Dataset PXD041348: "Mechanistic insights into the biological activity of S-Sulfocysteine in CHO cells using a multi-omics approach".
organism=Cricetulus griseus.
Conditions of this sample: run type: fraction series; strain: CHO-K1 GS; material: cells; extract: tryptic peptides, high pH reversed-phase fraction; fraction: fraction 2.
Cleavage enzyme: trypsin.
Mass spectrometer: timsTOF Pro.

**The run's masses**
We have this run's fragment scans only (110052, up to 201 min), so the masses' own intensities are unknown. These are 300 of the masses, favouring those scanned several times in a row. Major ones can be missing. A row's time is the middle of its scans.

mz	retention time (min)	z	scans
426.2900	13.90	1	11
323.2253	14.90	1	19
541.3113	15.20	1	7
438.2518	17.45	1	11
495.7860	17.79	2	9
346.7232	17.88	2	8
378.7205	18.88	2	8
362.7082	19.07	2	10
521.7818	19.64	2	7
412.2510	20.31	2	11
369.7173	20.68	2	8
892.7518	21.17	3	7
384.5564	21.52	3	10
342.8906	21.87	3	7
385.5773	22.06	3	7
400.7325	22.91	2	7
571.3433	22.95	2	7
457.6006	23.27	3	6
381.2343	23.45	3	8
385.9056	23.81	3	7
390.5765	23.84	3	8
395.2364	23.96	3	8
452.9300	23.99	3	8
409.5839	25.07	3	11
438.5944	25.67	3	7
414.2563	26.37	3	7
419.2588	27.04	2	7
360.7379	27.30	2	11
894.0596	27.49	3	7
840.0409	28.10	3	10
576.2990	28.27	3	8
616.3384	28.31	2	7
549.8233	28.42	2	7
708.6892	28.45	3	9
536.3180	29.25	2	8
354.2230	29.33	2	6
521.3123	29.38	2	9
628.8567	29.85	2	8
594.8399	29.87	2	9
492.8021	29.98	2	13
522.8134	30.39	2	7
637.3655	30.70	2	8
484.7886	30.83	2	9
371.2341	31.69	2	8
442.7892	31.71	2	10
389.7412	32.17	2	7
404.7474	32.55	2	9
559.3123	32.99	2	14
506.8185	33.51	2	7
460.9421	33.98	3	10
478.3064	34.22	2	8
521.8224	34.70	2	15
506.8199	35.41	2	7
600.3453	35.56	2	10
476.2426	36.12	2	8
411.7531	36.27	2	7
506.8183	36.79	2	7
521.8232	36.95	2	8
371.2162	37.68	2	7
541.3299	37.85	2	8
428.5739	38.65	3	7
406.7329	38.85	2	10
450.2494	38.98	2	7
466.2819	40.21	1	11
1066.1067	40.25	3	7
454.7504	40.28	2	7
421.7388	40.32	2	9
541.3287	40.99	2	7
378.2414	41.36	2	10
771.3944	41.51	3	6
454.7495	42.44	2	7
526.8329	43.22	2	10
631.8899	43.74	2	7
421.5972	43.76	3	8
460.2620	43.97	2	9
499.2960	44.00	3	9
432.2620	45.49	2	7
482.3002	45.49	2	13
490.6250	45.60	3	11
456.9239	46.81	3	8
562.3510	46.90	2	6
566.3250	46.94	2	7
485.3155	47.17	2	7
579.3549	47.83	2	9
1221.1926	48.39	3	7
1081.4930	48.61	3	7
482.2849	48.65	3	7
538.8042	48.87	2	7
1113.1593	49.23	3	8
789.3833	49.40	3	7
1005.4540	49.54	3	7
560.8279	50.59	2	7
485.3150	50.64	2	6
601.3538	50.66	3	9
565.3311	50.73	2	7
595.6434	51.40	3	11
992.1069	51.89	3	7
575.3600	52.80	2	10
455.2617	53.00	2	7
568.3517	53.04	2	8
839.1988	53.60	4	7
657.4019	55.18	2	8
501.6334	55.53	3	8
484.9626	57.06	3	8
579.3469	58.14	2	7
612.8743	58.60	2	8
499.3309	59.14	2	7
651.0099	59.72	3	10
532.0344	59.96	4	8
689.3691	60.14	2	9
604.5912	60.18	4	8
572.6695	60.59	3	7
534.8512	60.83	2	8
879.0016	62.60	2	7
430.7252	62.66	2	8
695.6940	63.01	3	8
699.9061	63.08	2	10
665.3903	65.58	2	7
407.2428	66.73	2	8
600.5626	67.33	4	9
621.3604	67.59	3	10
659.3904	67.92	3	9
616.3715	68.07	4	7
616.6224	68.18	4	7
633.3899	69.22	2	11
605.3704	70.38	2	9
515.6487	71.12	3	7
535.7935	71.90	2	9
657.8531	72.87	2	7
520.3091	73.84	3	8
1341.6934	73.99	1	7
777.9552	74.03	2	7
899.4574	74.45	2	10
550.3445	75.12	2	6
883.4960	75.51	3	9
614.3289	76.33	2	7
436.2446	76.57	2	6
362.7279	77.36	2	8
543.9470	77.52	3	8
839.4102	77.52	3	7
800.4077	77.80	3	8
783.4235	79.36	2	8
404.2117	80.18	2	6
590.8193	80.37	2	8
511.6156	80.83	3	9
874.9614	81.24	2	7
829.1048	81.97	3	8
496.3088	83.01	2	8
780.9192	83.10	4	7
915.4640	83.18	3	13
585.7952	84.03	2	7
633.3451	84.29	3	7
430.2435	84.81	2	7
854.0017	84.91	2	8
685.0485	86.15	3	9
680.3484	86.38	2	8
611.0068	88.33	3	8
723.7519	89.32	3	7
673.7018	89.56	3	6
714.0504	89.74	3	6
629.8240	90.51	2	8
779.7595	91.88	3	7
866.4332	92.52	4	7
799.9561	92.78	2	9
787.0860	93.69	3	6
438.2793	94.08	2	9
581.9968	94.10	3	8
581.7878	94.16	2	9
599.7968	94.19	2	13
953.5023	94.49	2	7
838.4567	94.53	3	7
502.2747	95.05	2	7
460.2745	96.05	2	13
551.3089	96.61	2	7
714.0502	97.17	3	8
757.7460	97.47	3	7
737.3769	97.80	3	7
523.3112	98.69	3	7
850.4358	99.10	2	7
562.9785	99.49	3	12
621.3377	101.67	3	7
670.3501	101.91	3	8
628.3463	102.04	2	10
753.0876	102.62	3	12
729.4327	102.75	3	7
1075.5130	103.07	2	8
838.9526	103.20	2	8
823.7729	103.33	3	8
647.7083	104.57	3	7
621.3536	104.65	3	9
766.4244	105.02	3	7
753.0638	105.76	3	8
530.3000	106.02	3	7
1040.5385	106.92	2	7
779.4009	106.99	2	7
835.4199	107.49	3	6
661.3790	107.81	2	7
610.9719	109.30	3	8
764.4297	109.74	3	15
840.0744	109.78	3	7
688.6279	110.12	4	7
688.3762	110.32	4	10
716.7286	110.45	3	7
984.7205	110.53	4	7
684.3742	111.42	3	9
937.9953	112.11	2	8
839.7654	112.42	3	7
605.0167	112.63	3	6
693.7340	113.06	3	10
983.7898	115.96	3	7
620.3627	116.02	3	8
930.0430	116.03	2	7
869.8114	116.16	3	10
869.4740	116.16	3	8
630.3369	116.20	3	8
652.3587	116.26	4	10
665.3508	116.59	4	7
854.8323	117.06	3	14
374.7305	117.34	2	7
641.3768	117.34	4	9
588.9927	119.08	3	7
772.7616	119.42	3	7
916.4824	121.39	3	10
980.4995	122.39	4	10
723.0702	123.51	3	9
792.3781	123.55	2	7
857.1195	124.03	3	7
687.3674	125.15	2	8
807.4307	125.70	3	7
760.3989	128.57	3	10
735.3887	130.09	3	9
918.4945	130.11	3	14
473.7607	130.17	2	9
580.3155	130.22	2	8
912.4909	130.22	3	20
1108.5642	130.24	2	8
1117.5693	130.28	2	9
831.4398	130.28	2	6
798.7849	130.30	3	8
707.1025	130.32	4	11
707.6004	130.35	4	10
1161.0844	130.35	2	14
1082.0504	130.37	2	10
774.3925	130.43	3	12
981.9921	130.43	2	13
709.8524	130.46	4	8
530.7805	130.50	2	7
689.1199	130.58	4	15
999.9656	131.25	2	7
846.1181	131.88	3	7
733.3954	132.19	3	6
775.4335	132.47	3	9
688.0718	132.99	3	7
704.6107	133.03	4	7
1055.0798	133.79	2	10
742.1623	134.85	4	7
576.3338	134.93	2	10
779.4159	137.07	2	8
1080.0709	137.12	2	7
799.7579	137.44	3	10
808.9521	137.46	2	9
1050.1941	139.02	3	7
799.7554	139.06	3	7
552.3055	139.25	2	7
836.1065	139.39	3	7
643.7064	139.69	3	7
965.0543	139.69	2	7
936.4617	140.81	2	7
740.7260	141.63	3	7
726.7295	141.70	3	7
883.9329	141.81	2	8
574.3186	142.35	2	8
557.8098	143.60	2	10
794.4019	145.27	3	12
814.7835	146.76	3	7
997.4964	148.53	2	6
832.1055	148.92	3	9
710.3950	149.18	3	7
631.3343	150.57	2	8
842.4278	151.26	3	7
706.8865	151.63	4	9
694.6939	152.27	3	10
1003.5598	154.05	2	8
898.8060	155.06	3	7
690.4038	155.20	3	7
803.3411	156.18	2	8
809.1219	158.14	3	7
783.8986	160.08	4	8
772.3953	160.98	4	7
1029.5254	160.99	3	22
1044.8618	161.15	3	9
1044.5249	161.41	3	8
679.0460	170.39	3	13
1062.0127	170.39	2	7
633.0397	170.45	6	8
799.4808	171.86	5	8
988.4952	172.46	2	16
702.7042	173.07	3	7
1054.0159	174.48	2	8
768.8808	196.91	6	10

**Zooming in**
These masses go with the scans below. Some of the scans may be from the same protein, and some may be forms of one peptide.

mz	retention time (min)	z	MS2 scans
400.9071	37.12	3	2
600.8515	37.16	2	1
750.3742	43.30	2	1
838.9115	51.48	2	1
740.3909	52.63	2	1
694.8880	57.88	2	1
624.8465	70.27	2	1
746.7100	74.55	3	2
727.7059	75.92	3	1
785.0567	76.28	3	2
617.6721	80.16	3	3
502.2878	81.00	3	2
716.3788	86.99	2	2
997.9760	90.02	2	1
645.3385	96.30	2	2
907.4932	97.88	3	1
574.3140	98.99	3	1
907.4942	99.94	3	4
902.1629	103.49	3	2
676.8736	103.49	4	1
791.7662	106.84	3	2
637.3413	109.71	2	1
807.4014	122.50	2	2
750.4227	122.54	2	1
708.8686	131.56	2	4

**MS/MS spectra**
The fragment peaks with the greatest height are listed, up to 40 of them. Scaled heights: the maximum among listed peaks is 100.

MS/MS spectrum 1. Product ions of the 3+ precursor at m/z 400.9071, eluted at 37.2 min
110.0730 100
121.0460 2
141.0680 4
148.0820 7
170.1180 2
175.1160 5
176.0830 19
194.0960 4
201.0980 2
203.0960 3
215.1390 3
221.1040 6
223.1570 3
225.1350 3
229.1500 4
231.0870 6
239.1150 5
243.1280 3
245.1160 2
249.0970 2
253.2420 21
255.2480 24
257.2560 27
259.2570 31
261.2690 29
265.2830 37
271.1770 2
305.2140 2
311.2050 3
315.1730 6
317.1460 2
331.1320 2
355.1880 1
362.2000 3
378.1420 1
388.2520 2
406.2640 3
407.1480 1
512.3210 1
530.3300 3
Top hit: [TMTpro]-TQHEILR
Certainty: 90%
Source protein: Lectin, mannose-binding, 1 (Lman1, A0A8C2LZ98)
Annotation:
175.1160 → y1+
530.3300 → y4+
406.2640 → b1+
271.1770 → y2-NH3+
512.3210 → y4-H2O+
110.0730 → imm. H
305.2140 → tag ion

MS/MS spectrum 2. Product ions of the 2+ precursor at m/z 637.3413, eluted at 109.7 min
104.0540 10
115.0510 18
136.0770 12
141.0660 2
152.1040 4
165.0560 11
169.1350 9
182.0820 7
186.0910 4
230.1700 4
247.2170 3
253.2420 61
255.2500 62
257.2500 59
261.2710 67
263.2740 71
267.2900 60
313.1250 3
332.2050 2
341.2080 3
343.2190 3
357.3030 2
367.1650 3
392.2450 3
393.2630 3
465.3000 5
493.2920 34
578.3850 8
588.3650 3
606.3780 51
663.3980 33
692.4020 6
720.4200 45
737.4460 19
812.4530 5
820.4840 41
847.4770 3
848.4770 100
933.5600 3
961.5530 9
Top hit: [TMTpro]-STIGGQIMY
Certainty: 99%
Source protein: G1 to S phase transition 1 (Gspt1, A0A8C2QF63)
Annotation:
182.0820 → y1+
313.1250 → y2+
392.2450 → b1+
493.2920 → b2+
606.3780 → b3+
663.3980 → b4+
720.4200 → b5+
848.4770 → b6+
961.5530 → b7+
588.3650 → b3-H2O+
465.3000 → a2+
578.3850 → a3+
820.4840 → a6+
933.5600 → a7+
104.0540 → imm. M
136.0770 → imm. Y

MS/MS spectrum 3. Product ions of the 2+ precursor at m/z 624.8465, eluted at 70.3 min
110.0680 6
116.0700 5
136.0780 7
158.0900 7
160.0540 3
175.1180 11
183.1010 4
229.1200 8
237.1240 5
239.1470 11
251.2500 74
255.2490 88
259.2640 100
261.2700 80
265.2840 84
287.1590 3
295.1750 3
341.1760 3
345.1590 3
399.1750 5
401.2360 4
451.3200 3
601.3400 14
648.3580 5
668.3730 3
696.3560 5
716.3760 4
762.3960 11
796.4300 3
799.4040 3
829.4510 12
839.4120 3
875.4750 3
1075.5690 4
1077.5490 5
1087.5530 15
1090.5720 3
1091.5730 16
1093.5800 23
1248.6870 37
Top hit: [TMTpro]-DIDNLAQR
Certainty: 90%
Source protein: Lectin, mannose-binding, 1 (Lman1, A0A8C2LZ98)
Annotation:
175.1180 → y1+
601.3400 → y5+
716.3760 → y6+
829.4510 → y7+
648.3580 → b3+
762.3960 → b4+
875.4750 → b5+
158.0900 → y1-NH3+
1248.6870 → p+

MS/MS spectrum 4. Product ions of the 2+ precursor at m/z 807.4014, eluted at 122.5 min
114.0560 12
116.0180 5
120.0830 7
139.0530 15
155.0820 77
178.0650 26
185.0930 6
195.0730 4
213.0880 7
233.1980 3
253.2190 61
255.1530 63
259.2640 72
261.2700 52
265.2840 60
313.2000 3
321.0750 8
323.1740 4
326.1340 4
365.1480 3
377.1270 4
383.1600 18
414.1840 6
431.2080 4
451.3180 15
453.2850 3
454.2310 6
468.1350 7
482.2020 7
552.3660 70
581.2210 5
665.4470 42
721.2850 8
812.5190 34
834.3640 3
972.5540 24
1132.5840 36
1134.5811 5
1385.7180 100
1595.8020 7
Top hit: [Acetyl]-ADPGVC[Carbamidomethyl]C[Carbamidomethyl]FITK[TMTpro]
Certainty: 99%
Source protein: Zinc finger CCCH type, antiviral 1 (Zc3hav1, G3HH79)
Annotation:
451.3180 → y1+
552.3660 → y2+
665.4470 → y3+
812.5190 → y4+
972.5540 → y5+
1132.5840 → y6+
1385.7180 → y9+
114.0560 → b1+
326.1340 → b3+
383.1600 → b4+
365.1480 → b4-H2O+
155.0820 → PG internal
185.0930 → DP-CO internal
213.0880 → DP internal
468.1350 → C[Carbamidomethyl]C[Carbamidomethyl]F internal
581.2210 → C[Carbamidomethyl]C[Carbamidomethyl]FI internal
120.0830 → imm. F

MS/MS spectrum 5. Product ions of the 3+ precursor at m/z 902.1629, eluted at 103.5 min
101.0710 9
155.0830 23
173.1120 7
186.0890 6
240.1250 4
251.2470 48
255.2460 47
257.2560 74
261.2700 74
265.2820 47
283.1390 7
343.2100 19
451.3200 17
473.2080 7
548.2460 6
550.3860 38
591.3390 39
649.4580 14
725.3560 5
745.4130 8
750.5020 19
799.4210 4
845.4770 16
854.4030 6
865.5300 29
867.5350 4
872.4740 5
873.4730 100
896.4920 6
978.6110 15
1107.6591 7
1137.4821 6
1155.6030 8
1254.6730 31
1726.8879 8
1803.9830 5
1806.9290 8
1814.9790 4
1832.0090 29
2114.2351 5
Top hit: [TMTpro]-GAGTPGQPGQVSQQELDTVVK[TMTpro]
Certainty: 99%
Source protein: Lectin, mannose-binding, 1 (Lman1, A0A8C2LZ98)
Annotation:
451.3200 → y1+
550.3860 → y2+
649.4580 → y3+
750.5020 → y4+
865.5300 → y5+
978.6110 → y6+
1107.6591 → y7+
1832.0090 → y14+
591.3390 → b4+
745.4130 → b6+
873.4730 → b7+
1155.6030 → b10+
1254.6730 → b11+
1814.9790 → y14-NH3+
845.4770 → a7+
896.4920 → p-NH3+++
155.0830 → PG internal
283.1390 → PGQ internal
101.0710 → imm. Q

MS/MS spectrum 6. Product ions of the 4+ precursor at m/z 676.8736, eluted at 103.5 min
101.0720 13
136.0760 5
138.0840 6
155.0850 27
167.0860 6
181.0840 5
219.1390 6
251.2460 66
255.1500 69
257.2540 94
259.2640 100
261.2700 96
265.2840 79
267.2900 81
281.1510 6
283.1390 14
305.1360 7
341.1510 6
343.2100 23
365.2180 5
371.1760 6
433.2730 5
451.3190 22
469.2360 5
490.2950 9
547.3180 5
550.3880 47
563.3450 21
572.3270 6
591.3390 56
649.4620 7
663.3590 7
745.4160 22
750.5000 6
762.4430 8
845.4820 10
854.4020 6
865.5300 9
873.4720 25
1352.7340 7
The same neutral mass as scan 5, at another charge and at about the same time. Shared peaks include scan 5's b4+, b6+, b7+, y1+, y2+, y3+, y4+ and y5+.
Top hit: [TMTpro]-GAGTPGQPGQVSQQELDTVVK[TMTpro]
Certainty: 99%
Source protein: Lectin, mannose-binding, 1 (Lman1, A0A8C2LZ98)
Annotation:
451.3190 → y1+
550.3880 → y2+
649.4620 → y3+
750.5000 → y4+
865.5300 → y5+
433.2730 → b2+
490.2950 → b3+
591.3390 → b4+
745.4160 → b6+
873.4720 → b7+
563.3450 → a4+
845.4820 → a7+
1352.7340 → p++
283.1390 → PGQ internal
101.0720 → imm. Q

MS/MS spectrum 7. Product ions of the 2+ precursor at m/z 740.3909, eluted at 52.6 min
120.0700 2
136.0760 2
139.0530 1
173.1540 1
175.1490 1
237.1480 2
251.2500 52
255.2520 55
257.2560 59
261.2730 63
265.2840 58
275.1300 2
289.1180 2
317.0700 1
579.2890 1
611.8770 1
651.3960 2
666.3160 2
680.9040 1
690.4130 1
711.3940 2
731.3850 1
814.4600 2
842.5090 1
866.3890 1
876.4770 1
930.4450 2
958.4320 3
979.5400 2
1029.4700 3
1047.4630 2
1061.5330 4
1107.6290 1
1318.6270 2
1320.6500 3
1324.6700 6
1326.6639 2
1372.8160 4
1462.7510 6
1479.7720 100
Top hit: [TMTpro]-NC[Carbamidomethyl]SYEAK[TMTpro]
Certainty: 90%
Source protein: Zinc finger CCCH type, antiviral 1 (Zc3hav1, G3HH79)
Annotation:
651.3960 → y3+
814.4600 → y4+
1061.5330 → y6+
579.2890 → b2+
666.3160 → b3+
958.4320 → b5+
1029.4700 → b6+
731.3850 → p-H2O++
1479.7720 → p+
136.0760 → imm. Y

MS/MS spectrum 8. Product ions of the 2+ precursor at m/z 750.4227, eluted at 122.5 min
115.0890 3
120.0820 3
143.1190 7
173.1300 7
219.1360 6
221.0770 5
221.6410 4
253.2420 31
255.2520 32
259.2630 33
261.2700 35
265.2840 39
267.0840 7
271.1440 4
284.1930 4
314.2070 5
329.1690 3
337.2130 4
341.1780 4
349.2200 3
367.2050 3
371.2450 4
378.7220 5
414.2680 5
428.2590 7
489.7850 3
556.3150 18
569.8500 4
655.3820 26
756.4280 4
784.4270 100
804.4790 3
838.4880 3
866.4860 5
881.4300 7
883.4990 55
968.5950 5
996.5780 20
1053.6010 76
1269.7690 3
Top hit: [TMTpro]-HNVEVLGILSD
Certainty: 99%
Source protein: G1 to S phase transition 1 (Gspt1, A0A8C2QF63)
Annotation:
221.0770 → y2+
556.3150 → b2+
655.3820 → b3+
784.4270 → b4+
883.4990 → b5+
996.5780 → b6+
1053.6010 → b7+
489.7850 → b6-H2O++
756.4280 → a4+
314.2070 → ILS internal

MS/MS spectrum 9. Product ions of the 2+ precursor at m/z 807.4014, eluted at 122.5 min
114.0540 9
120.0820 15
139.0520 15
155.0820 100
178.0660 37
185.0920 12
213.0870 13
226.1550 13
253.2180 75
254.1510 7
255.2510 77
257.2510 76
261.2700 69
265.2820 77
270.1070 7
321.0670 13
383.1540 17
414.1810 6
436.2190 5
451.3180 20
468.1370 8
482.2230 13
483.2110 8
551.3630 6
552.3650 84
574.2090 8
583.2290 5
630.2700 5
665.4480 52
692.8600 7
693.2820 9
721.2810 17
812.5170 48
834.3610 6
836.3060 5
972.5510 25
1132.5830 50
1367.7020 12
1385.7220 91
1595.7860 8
Same precursor as scan 4 and at about the same time. The peaks in common include that scan's b4+, y1+, y2+, y3+, y4+, y5+, y6+ and y9+.
Top hit: [Acetyl]-ADPGVC[Carbamidomethyl]C[Carbamidomethyl]FITK[TMTpro]
Certainty: 99%
Source protein: Zinc finger CCCH type, antiviral 1 (Zc3hav1, G3HH79)
Annotation:
451.3180 → y1+
552.3650 → y2+
665.4480 → y3+
812.5170 → y4+
972.5510 → y5+
1132.5830 → y6+
1385.7220 → y9+
114.0540 → b1+
383.1540 → b4+
482.2230 → b5+
1367.7020 → y9-H2O+
254.1510 → PGV internal
270.1070 → DPG internal
414.1810 → PGVC[Carbamidomethyl] internal
468.1370 → C[Carbamidomethyl]C[Carbamidomethyl]F internal
574.2090 → PGVC[Carbamidomethyl]C[Carbamidomethyl] internal
721.2810 → PGVC[Carbamidomethyl]C[Carbamidomethyl]F internal
120.0820 → imm. F

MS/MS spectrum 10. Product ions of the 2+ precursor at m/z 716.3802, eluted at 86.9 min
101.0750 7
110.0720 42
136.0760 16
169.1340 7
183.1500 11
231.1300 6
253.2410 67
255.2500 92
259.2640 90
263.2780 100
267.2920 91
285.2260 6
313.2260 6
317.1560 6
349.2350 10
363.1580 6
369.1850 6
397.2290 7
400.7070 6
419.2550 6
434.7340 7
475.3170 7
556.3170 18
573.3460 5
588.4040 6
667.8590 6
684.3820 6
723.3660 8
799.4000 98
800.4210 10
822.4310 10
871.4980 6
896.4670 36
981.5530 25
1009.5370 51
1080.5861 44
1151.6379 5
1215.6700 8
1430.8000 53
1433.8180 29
Top hit: [TMTpro]-NHQDPLAVAY
Certainty: 95%
Source protein: 5'-AMP-activated protein kinase catalytic subunit alpha-1 (Prkaa1, A0A8C2LE67)
Annotation:
419.2550 → b1+
556.3170 → b2+
684.3820 → b3+
799.4000 → b4+
896.4670 → b5+
1009.5370 → b6+
1080.5861 → b7+
110.0720 → imm. H
136.0760 → imm. Y

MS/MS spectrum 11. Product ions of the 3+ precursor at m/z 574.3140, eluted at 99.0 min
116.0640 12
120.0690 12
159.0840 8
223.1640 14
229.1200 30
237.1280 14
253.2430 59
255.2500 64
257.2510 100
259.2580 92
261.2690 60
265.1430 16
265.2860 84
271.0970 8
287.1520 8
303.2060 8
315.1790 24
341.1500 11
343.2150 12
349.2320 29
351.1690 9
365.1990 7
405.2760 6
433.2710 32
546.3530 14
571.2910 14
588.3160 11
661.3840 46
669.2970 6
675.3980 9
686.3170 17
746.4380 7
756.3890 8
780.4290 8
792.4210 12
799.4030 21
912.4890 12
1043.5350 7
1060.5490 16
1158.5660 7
Top hit: [TMTpro]-QLDMILDEQRR
Certainty: 99%
Source protein: Lectin, mannose-binding, 1 (Lman1, A0A8C2LZ98)
Annotation:
588.3160 → y4+
1060.5490 → y8+
433.2710 → b1+
546.3530 → b2+
661.3840 → b3+
792.4210 → b4+
571.2910 → y4-NH3+
686.3170 → y5-NH3+
799.4030 → y6-NH3+
912.4890 → y7-NH3+
405.2760 → a1+

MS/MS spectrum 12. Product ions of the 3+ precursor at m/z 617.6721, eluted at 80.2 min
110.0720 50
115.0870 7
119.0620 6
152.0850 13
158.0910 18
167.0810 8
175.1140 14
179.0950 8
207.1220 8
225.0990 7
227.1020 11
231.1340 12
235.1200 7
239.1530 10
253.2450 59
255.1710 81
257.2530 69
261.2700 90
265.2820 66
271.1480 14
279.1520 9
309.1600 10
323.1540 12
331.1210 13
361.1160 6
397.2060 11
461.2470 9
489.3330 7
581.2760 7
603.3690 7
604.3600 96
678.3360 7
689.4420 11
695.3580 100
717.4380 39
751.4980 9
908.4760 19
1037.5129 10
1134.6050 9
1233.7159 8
Top hit: [TMTpro]-AIDIPENVPHSQAR
Certainty: 99%
Source protein: sn-1-specific diacylglycerol lipase ABHD11 (Abhd11, A0A3L7HLP5)
Annotation:
461.2470 → y4+
695.3580 → y6+
908.4760 → y8+
1037.5129 → y9+
489.3330 → b2+
604.3600 → b3+
717.4380 → b4+
158.0910 → y1-NH3+
179.0950 → y3-NH3++
581.2760 → y5-NH3+
678.3360 → y6-NH3+
110.0720 → imm. H

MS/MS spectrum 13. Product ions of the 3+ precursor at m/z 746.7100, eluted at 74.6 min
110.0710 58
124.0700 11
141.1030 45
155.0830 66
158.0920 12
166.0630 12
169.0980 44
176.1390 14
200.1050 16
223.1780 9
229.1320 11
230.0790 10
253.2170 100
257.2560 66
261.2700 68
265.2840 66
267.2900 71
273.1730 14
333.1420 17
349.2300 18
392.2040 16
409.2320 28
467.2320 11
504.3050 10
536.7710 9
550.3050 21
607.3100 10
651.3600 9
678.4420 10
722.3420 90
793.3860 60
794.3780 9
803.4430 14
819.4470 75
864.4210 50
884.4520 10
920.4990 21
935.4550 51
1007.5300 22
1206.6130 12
Top hit: [TMTpro]-GMGGDAAAPGAASTPAELPHR
Certainty: 99%
Source protein: Lectin, mannose-binding, 1 (Lman1, A0A8C2LZ98)
Annotation:
409.2320 → y3+
651.3600 → y5+
819.4470 → y7+
920.4990 → y8+
1007.5300 → y9+
1206.6130 → y12+
550.3050 → b3+
607.3100 → b4+
722.3420 → b5+
793.3860 → b6+
864.4210 → b7+
935.4550 → b8+
158.0920 → y1-NH3+
392.2040 → y3-NH3+
504.3050 → y4-H2O+
141.1030 → AP-CO internal
155.0830 → PG internal
169.0980 → AP internal
200.1050 → GAA internal
230.0790 → GGD internal
110.0710 → imm. H

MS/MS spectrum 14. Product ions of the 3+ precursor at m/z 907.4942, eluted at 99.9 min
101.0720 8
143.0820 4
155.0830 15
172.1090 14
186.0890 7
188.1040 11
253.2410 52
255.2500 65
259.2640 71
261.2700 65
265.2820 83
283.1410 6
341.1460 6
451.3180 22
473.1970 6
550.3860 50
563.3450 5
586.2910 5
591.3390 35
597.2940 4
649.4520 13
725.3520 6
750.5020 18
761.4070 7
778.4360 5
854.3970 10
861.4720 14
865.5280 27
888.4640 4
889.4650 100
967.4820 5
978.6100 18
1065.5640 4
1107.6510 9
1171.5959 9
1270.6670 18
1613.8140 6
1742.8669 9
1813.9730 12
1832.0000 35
Relative to scan 5, this peptide measures about 15.99 Da heavier. Recurring here: scan 5's y1+, y2+, y3+, y4+, y5+, y6+, y7+ and y14+. Shifted by that mass: scan 5's b6+ to 761.4070, b7+ to 889.4650, b10+ to 1171.5959, b11+ to 1270.6670.
Top hit: [TMTpro]-GAGTP[Oxidation]GQPGQVSQQELDTVVK[TMTpro]
Certainty: 75%
Source protein: Lectin, mannose-binding, 1 (Lman1, A0A8C2LZ98), if the peptide is right
Annotation:
451.3180 → y1+
550.3860 → y2+
649.4520 → y3+
750.5020 → y4+
865.5280 → y5+
978.6100 → y6+
1107.6510 → y7+
1832.0000 → y14+
1065.5640 → y17++
591.3390 → b4+
761.4070 → b6+
889.4650 → b7+
1171.5959 → b10+
1270.6670 → b11+
1613.8140 → b14+
1742.8669 → b15+
1813.9730 → y14-H2O+
563.3450 → a4+
861.4720 → a7+
283.1410 → GQP internal
473.1970 → SQQE internal
597.2940 → PGQVSQ internal
101.0720 → imm. Q

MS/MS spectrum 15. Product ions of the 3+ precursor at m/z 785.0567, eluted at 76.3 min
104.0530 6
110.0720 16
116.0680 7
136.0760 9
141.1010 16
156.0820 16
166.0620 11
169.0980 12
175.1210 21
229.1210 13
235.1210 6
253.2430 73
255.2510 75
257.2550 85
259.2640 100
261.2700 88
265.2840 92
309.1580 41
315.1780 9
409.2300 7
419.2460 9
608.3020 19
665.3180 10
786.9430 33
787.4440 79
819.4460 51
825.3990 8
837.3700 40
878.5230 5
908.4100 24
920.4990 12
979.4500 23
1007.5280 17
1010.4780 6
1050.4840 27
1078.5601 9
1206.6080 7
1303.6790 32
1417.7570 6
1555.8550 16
Compared with scan 13, the neutral mass is about 115.04 Da heavier. Shared peaks include scan 13's y3+, y7+, y8+, y9+ and y12+. Moved by the same mass: that scan's b5+ to 837.3700 (b6+ here), b6+ to 908.4100 (b7+ here), b7+ to 979.4500 (b8+ here), b8+ to 1050.4840 (b9+ here).
Top hit: [TMTpro]-DGMGGDAAAPGAASTPAELPHR
Certainty: 99%
Source protein: Lectin, mannose-binding, 1 (Lman1, A0A8C2LZ98)
Annotation:
175.1210 → y1+
409.2300 → y3+
819.4460 → y7+
920.4990 → y8+
1007.5280 → y9+
1078.5601 → y10+
1206.6080 → y12+
1303.6790 → y13+
608.3020 → b3+
665.3180 → b4+
837.3700 → b6+
908.4100 → b7+
979.4500 → b8+
1050.4840 → b9+
104.0530 → imm. M
110.0720 → imm. H

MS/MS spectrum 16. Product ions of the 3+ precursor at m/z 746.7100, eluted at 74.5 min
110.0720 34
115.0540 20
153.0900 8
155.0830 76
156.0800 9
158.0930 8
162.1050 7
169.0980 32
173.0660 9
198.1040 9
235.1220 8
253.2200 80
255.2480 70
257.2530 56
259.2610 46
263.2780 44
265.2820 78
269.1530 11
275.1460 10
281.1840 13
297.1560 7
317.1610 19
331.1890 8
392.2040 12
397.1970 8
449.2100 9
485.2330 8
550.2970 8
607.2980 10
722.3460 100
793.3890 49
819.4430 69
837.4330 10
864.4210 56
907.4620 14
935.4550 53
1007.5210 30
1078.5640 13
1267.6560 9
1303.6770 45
The same precursor as scan 13 and at about the same time. Shared peaks include that scan's b3+, b5+, b6+, b7+, b8+, y7+ and y9+.
Top hit: [TMTpro]-GMGGDAAAPGAASTPAELPHR
Certainty: 90%
Source protein: Lectin, mannose-binding, 1 (Lman1, A0A8C2LZ98)
Annotation:
819.4430 → y7+
1007.5210 → y9+
1078.5640 → y10+
1303.6770 → y13+
550.2970 → b3+
722.3460 → b5+
793.3890 → b6+
864.4210 → b7+
935.4550 → b8+
158.0930 → y1-NH3+
392.2040 → y3-NH3+
907.4620 → a8+
155.0830 → PG internal
169.0980 → AP internal
297.1560 → AAPG internal
485.2330 → PGAAST internal
110.0720 → imm. H

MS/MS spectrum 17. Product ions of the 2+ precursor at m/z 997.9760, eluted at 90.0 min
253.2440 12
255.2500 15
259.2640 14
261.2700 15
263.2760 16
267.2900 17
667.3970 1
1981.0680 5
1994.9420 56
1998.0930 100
Top hit: [TMTpro]-YSSAPALYDSC[Carbamidomethyl]VDSR
Certainty: 60%
Source protein: Zinc finger CCCH type, antiviral 1 (Zc3hav1, G3HH79), if the peptide is right
Annotation:
1994.9420 → p+

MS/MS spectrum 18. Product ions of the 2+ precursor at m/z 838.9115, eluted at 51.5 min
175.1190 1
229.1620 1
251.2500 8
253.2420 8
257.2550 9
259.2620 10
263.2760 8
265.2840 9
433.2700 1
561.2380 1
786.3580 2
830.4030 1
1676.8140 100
Top hit: [TMTpro]-QIC[Carbamidomethyl]GQPQPC[Carbamidomethyl]ER
Certainty: 90%
Source protein: Zinc finger CCCH type, antiviral 1 (Zc3hav1, G3HH79)
Annotation:
175.1190 → y1+
561.2380 → y4+
786.3580 → y6+
433.2700 → b1+
830.4030 → p-NH3++
1676.8140 → p+

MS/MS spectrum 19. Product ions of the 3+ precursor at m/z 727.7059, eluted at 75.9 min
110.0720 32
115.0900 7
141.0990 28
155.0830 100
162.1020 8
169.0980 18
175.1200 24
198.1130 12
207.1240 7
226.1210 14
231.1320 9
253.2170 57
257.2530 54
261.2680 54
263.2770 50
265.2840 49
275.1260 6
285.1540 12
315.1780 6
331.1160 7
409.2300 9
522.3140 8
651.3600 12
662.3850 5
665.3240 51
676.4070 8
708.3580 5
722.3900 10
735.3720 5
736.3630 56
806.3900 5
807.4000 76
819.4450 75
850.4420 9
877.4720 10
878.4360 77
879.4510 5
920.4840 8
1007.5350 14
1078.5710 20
Against scan 13, this peptide measures about 57.01 Da lighter. The peaks in common include scan 13's y3+, y5+, y7+, y8+ and y9+. Moved by the same mass: that scan's b5+ to 665.3240 (b4+ here), b6+ to 736.3630 (b5+ here), b7+ to 807.4000 (b6+ here), b8+ to 878.4360 (b7+ here).
Top hit: [TMTpro]-MGGDAAAPGAASTPAELPHR
Certainty: 99%
Source protein: Lectin, mannose-binding, 1 (Lman1, A0A8C2LZ98)
Annotation:
175.1200 → y1+
409.2300 → y3+
522.3140 → y4+
651.3600 → y5+
722.3900 → y6+
819.4450 → y7+
920.4840 → y8+
1007.5350 → y9+
1078.5710 → y10+
665.3240 → b4+
736.3630 → b5+
807.4000 → b6+
878.4360 → b7+
850.4420 → a7+
155.0830 → PG internal
169.0980 → AP internal
110.0720 → imm. H

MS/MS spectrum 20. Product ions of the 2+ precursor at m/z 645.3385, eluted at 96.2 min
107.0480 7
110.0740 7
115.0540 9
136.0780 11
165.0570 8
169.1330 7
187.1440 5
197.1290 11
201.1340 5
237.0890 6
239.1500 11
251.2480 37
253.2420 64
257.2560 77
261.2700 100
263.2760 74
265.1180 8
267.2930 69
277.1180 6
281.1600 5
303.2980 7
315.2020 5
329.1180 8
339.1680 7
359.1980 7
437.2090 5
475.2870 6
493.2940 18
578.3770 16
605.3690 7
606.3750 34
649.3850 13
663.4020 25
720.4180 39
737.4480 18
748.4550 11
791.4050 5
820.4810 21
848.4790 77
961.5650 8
Against scan 2, this peptide measures about 15.99 Da heavier. Recurring here: that scan's b2+, b3+, b4+, b5+, b6+ and b7+. Moved by the same mass: scan 2's y2+ to 329.1180.
Top hit: [TMTpro]-STIGGQIM[Oxidation]Y
Certainty: 99%
Source protein: G1 to S phase transition 1 (Gspt1, A0A8C2QF63)
Annotation:
329.1180 → y2+
493.2940 → b2+
606.3750 → b3+
663.4020 → b4+
720.4180 → b5+
848.4790 → b6+
961.5650 → b7+
265.1180 → y2-CH4SO+
475.2870 → b2-H2O+
578.3770 → a3+
820.4810 → a6+
136.0780 → imm. Y

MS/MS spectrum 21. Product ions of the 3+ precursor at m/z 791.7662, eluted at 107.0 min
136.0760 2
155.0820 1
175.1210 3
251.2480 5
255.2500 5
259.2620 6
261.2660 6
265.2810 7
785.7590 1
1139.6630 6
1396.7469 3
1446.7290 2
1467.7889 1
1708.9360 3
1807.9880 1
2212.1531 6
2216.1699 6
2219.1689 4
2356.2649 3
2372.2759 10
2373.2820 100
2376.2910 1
Top hit: [TMTpro]-RPGQALPDQEALQVVYER
Certainty: 90%
Source protein: ADP-ribosylation factor-binding protein GGA2 isoform X4 (LOC100754853, A0A8C2MHD1)
Annotation:
175.1210 → y1+
1446.7290 → y12+
1139.6630 → b8+
1396.7469 → b10+
1467.7889 → b11+
1708.9360 → b13+
1807.9880 → b14+
785.7590 → p-H2O+++
2373.2820 → p+
136.0760 → imm. Y

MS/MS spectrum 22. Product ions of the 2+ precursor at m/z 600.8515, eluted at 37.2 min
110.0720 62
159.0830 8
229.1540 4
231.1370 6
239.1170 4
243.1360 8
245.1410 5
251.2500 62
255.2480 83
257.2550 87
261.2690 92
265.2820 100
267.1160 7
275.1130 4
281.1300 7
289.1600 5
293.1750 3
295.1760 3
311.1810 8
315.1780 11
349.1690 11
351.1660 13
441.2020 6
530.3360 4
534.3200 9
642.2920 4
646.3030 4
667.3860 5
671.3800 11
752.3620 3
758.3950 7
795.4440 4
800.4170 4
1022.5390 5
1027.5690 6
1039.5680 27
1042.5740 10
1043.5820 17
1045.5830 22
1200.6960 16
Top hit: [TMTpro]-TQHEILR
Certainty: 90%
Source protein: Lectin, mannose-binding, 1 (Lman1, A0A8C2LZ98)
Annotation:
530.3360 → y4+
667.3860 → y5+
795.4440 → y6+
534.3200 → b2+
671.3800 → b3+
800.4170 → b4+
1200.6960 → p+
110.0720 → imm. H

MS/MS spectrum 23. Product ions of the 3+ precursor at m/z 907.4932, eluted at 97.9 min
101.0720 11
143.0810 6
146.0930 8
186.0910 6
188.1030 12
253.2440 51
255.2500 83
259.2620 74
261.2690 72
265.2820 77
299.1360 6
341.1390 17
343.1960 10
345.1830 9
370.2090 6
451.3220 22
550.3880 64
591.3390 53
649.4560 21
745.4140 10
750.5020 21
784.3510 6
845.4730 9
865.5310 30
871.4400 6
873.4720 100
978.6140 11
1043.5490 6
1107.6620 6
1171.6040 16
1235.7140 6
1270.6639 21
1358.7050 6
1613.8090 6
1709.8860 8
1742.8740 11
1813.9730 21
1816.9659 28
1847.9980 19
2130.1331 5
Against scan 5, the neutral mass is about 15.99 Da heavier. Recurring here: scan 5's b7+, y1+, y2+, y3+, y4+, y5+, y6+ and y7+. Moved by the same mass: that scan's b10+ to 1171.6040, b11+ to 1270.6639, y14+ to 1847.9980.
Top hit: [TMTpro]-GAGTPGQP[Oxidation]GQVSQQELDTVVK[TMTpro]
Certainty: 75%
Source protein: Lectin, mannose-binding, 1 (Lman1, A0A8C2LZ98), if the peptide is right
Annotation:
451.3220 → y1+
550.3880 → y2+
649.4560 → y3+
750.5020 → y4+
865.5310 → y5+
978.6140 → y6+
1107.6620 → y7+
1235.7140 → y8+
1847.9980 → y14+
2130.1331 → y17+
591.3390 → b4+
745.4140 → b6+
873.4720 → b7+
1043.5490 → b9+
1171.6040 → b10+
1270.6639 → b11+
1613.8090 → b14+
1742.8740 → b15+
845.4730 → a7+
299.1360 → GQP[Oxidation] internal
101.0720 → imm. Q

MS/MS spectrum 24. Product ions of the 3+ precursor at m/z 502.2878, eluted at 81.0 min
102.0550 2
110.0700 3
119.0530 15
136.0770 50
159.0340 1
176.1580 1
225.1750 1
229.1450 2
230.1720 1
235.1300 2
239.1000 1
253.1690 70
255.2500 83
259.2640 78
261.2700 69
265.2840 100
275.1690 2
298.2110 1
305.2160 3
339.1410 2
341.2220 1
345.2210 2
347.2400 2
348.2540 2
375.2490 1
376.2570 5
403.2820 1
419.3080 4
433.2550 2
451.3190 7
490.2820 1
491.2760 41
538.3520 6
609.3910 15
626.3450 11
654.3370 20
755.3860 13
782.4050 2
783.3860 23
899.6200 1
Top hit: [TMTpro]-ADYEIASK[TMTpro]
Certainty: 99%
Source protein: Luc7-like protein (LOC100767953, A0A9J7F416)
Annotation:
451.3190 → y1+
538.3520 → y2+
609.3910 → y3+
376.2570 → b1+
491.2760 → b2+
654.3370 → b3+
783.3860 → b4+
348.2540 → a1+
626.3450 → a3+
755.3860 → a4+
102.0550 → imm. E
136.0770 → imm. Y
305.2160 → tag ion

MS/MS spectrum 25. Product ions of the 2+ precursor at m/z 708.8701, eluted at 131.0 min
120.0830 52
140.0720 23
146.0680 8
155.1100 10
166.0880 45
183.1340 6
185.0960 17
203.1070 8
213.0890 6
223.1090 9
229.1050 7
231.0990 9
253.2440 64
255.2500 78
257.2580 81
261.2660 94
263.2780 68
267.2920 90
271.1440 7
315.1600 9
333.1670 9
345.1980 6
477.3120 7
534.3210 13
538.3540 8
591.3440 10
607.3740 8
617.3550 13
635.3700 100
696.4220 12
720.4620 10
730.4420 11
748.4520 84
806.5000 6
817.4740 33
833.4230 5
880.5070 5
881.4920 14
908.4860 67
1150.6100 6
Top hit: [TMTpro]-TAGTIC[Carbamidomethyl]LETF
Certainty: 99%
Source protein: G1 to S phase transition 1 (Gspt1, A0A8C2QF63)
Annotation:
166.0880 → y1+
534.3210 → b3+
635.3700 → b4+
748.4520 → b5+
908.4860 → b6+
1150.6100 → b8+
617.3550 → b4-H2O+
730.4420 → b5-H2O+
607.3740 → a4+
720.4620 → a5+
120.0830 → imm. F

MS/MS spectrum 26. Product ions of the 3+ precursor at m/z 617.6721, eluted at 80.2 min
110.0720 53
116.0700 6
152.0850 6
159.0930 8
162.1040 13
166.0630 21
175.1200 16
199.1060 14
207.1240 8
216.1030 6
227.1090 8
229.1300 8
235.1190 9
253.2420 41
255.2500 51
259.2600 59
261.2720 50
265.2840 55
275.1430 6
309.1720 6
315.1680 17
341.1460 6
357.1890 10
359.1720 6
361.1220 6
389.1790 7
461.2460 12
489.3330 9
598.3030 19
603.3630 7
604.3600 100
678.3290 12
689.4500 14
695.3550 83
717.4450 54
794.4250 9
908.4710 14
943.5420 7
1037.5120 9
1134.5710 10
Same precursor as scan 12 and at about the same time. Shared peaks include scan 12's b2+, b3+, b4+, y4+, y6+, y8+ and y9+.
Top hit: [TMTpro]-AIDIPENVPHSQAR
Certainty: 99%
Source protein: sn-1-specific diacylglycerol lipase ABHD11 (Abhd11, A0A3L7HLP5)
Annotation:
175.1200 → y1+
461.2460 → y4+
598.3030 → y5+
695.3550 → y6+
794.4250 → y7+
908.4710 → y8+
1037.5120 → y9+
1134.5710 → y10+
489.3330 → b2+
604.3600 → b3+
717.4450 → b4+
943.5420 → b6+
229.1300 → y2-NH3+
357.1890 → y3-NH3+
678.3290 → y6-NH3+
689.4500 → a4+
207.1240 → PH-CO internal
235.1190 → PH internal
341.1460 → PEN internal
110.0720 → imm. H

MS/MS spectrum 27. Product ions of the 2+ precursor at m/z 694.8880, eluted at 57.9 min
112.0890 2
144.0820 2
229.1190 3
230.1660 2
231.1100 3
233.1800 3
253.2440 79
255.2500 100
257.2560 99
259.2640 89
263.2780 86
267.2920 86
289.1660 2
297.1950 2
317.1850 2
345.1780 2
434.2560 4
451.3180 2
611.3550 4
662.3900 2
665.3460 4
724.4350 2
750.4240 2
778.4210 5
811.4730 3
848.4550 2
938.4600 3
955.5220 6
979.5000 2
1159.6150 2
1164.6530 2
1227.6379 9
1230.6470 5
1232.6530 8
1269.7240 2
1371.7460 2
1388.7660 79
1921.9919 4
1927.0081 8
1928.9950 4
Top hit: [TMTpro]-ESGSIC[Carbamidomethyl]K[TMTpro]
Certainty: 65%
Source protein: G1 to S phase transition 1 (Gspt1, A0A8C2QF63), if the peptide is right
Annotation:
451.3180 → y1+
611.3550 → y2+
724.4350 → y3+
811.4730 → y4+
955.5220 → y6+
434.2560 → b1+
665.3460 → b4+
778.4210 → b5+
938.4600 → b6+
1388.7660 → p+

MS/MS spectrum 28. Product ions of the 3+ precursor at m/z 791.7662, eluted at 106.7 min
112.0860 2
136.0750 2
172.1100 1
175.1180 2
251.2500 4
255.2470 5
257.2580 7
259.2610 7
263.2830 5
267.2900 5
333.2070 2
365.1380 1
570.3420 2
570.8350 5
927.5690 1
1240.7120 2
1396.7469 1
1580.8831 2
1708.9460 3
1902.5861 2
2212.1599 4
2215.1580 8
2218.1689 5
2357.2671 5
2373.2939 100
The same precursor as scan 21 and at about the same time. Recurring here: scan 21's b10+, b13+ and y1+.
Top hit: [TMTpro]-RPGQALPDQEALQVVYER
Certainty: 90%
Source protein: ADP-ribosylation factor-binding protein GGA2 isoform X4 (LOC100754853, A0A8C2MHD1)
Annotation:
175.1180 → y1+
927.5690 → b6+
1396.7469 → b10+
1580.8831 → b12+
1708.9460 → b13+
2373.2939 → p+
112.0860 → imm. R-NH3
136.0750 → imm. Y

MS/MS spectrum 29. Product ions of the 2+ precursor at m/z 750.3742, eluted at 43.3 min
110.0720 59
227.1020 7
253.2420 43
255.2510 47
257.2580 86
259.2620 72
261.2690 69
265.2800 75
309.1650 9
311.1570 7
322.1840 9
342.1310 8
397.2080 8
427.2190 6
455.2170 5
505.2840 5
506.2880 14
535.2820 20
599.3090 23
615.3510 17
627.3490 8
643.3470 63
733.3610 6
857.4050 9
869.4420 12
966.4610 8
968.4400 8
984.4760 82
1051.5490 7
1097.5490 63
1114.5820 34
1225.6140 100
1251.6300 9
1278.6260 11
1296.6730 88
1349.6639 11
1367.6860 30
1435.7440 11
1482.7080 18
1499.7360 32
Top hit: [TMTpro]-SNHPEDLQAAN
Certainty: 99%
Source protein: ADP-ribosylation factor-binding protein GGA2 isoform X4 (LOC100754853, A0A8C2MHD1)
Annotation:
857.4050 → y8+
506.2880 → b2+
643.3470 → b3+
869.4420 → b5+
984.4760 → b6+
1097.5490 → b7+
1225.6140 → b8+
1367.6860 → b10+
966.4610 → b6-H2O+
1278.6260 → b9-H2O+
1349.6639 → b10-H2O+
615.3510 → a3+
1499.7360 → p+
227.1020 → PE internal
342.1310 → PED internal
110.0720 → imm. H

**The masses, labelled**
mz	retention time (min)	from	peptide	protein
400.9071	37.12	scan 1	[TMTpro]-TQHEILR	Lman1
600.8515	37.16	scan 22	[TMTpro]-TQHEILR	Lman1
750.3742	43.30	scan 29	[TMTpro]-SNHPEDLQAAN	ADP-ribosylation factor-binding protein GGA2 isoform X4 (A0A8C2MHD1)
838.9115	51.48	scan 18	[TMTpro]-QIC[Carbamidomethyl]GQPQPC[Carbamidomethyl]ER	Zc3hav1
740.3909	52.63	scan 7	[TMTpro]-NC[Carbamidomethyl]SYEAK[TMTpro]	Zc3hav1
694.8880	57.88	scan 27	[TMTpro]-ESGSIC[Carbamidomethyl]K[TMTpro] (uncertain)	Gspt1, if the peptide is right
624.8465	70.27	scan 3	[TMTpro]-DIDNLAQR	Lman1
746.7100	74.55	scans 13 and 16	[TMTpro]-GMGGDAAAPGAASTPAELPHR	Lman1
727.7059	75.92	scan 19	[TMTpro]-MGGDAAAPGAASTPAELPHR	Lman1
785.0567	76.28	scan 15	[TMTpro]-DGMGGDAAAPGAASTPAELPHR	Lman1
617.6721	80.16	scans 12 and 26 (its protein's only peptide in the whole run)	[TMTpro]-AIDIPENVPHSQAR	Abhd11 (rests on one peptide)
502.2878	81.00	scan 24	[TMTpro]-ADYEIASK[TMTpro]	Luc7-like protein (A0A9J7F416)
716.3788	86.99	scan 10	[TMTpro]-NHQDPLAVAY	Prkaa1
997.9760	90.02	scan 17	[TMTpro]-YSSAPALYDSC[Carbamidomethyl]VDSR (uncertain)	Zc3hav1, if the peptide is right
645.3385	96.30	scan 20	[TMTpro]-STIGGQIM[Oxidation]Y	Gspt1
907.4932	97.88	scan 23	[TMTpro]-GAGTPGQP[Oxidation]GQVSQQELDTVVK[TMTpro] (uncertain)	Lman1, if the peptide is right
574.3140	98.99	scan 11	[TMTpro]-QLDMILDEQRR	Lman1
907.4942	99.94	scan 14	[TMTpro]-GAGTP[Oxidation]GQPGQVSQQELDTVVK[TMTpro] (uncertain)	Lman1, if the peptide is right
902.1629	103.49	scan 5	[TMTpro]-GAGTPGQPGQVSQQELDTVVK[TMTpro]	Lman1
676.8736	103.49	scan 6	[TMTpro]-GAGTPGQPGQVSQQELDTVVK[TMTpro]	Lman1
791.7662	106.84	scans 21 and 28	[TMTpro]-RPGQALPDQEALQVVYER	ADP-ribosylation factor-binding protein GGA2 isoform X4 (A0A8C2MHD1)
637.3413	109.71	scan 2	[TMTpro]-STIGGQIMY	Gspt1
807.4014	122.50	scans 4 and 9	[Acetyl]-ADPGVC[Carbamidomethyl]C[Carbamidomethyl]FITK[TMTpro]	Zc3hav1
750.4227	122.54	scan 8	[TMTpro]-HNVEVLGILSD	Gspt1
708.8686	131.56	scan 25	[TMTpro]-TAGTIC[Carbamidomethyl]LETF	Gspt1

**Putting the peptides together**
- Scans 1, 3, 5, 6, 11, 13, 15, 16, 19 and 22: 7 peptides of Lectin, mannose-binding, 1 (Lman1, A0A8C2LZ98). These scans cover residues 31-52, 359-369, 382-409 and 456-463 of its 517 residues. Scans 14 and 23 may belong here too.
- Scans 2, 8, 20 and 25: 3 peptides of G1 to S phase transition 1 (Gspt1, A0A8C2QF63). These scans cover residues 222-230, 473-483 and 593-602 of its 633 residues. Scan 27 may belong here too.
- Scans 4, 7, 9 and 18: 3 peptides of Zinc finger CCCH type, antiviral 1 (Zc3hav1, G3HH79). These scans cover residues 2-12, 160-170 and 914-920 of its 989 residues. Scan 17 may belong here too.
- Scans 21, 28 and 29: 2 peptides of ADP-ribosylation factor-binding protein GGA2 isoform X4 (LOC100754853, A0A8C2MHD1). These scans cover residues 204-214 and 257-274 of its 605 residues.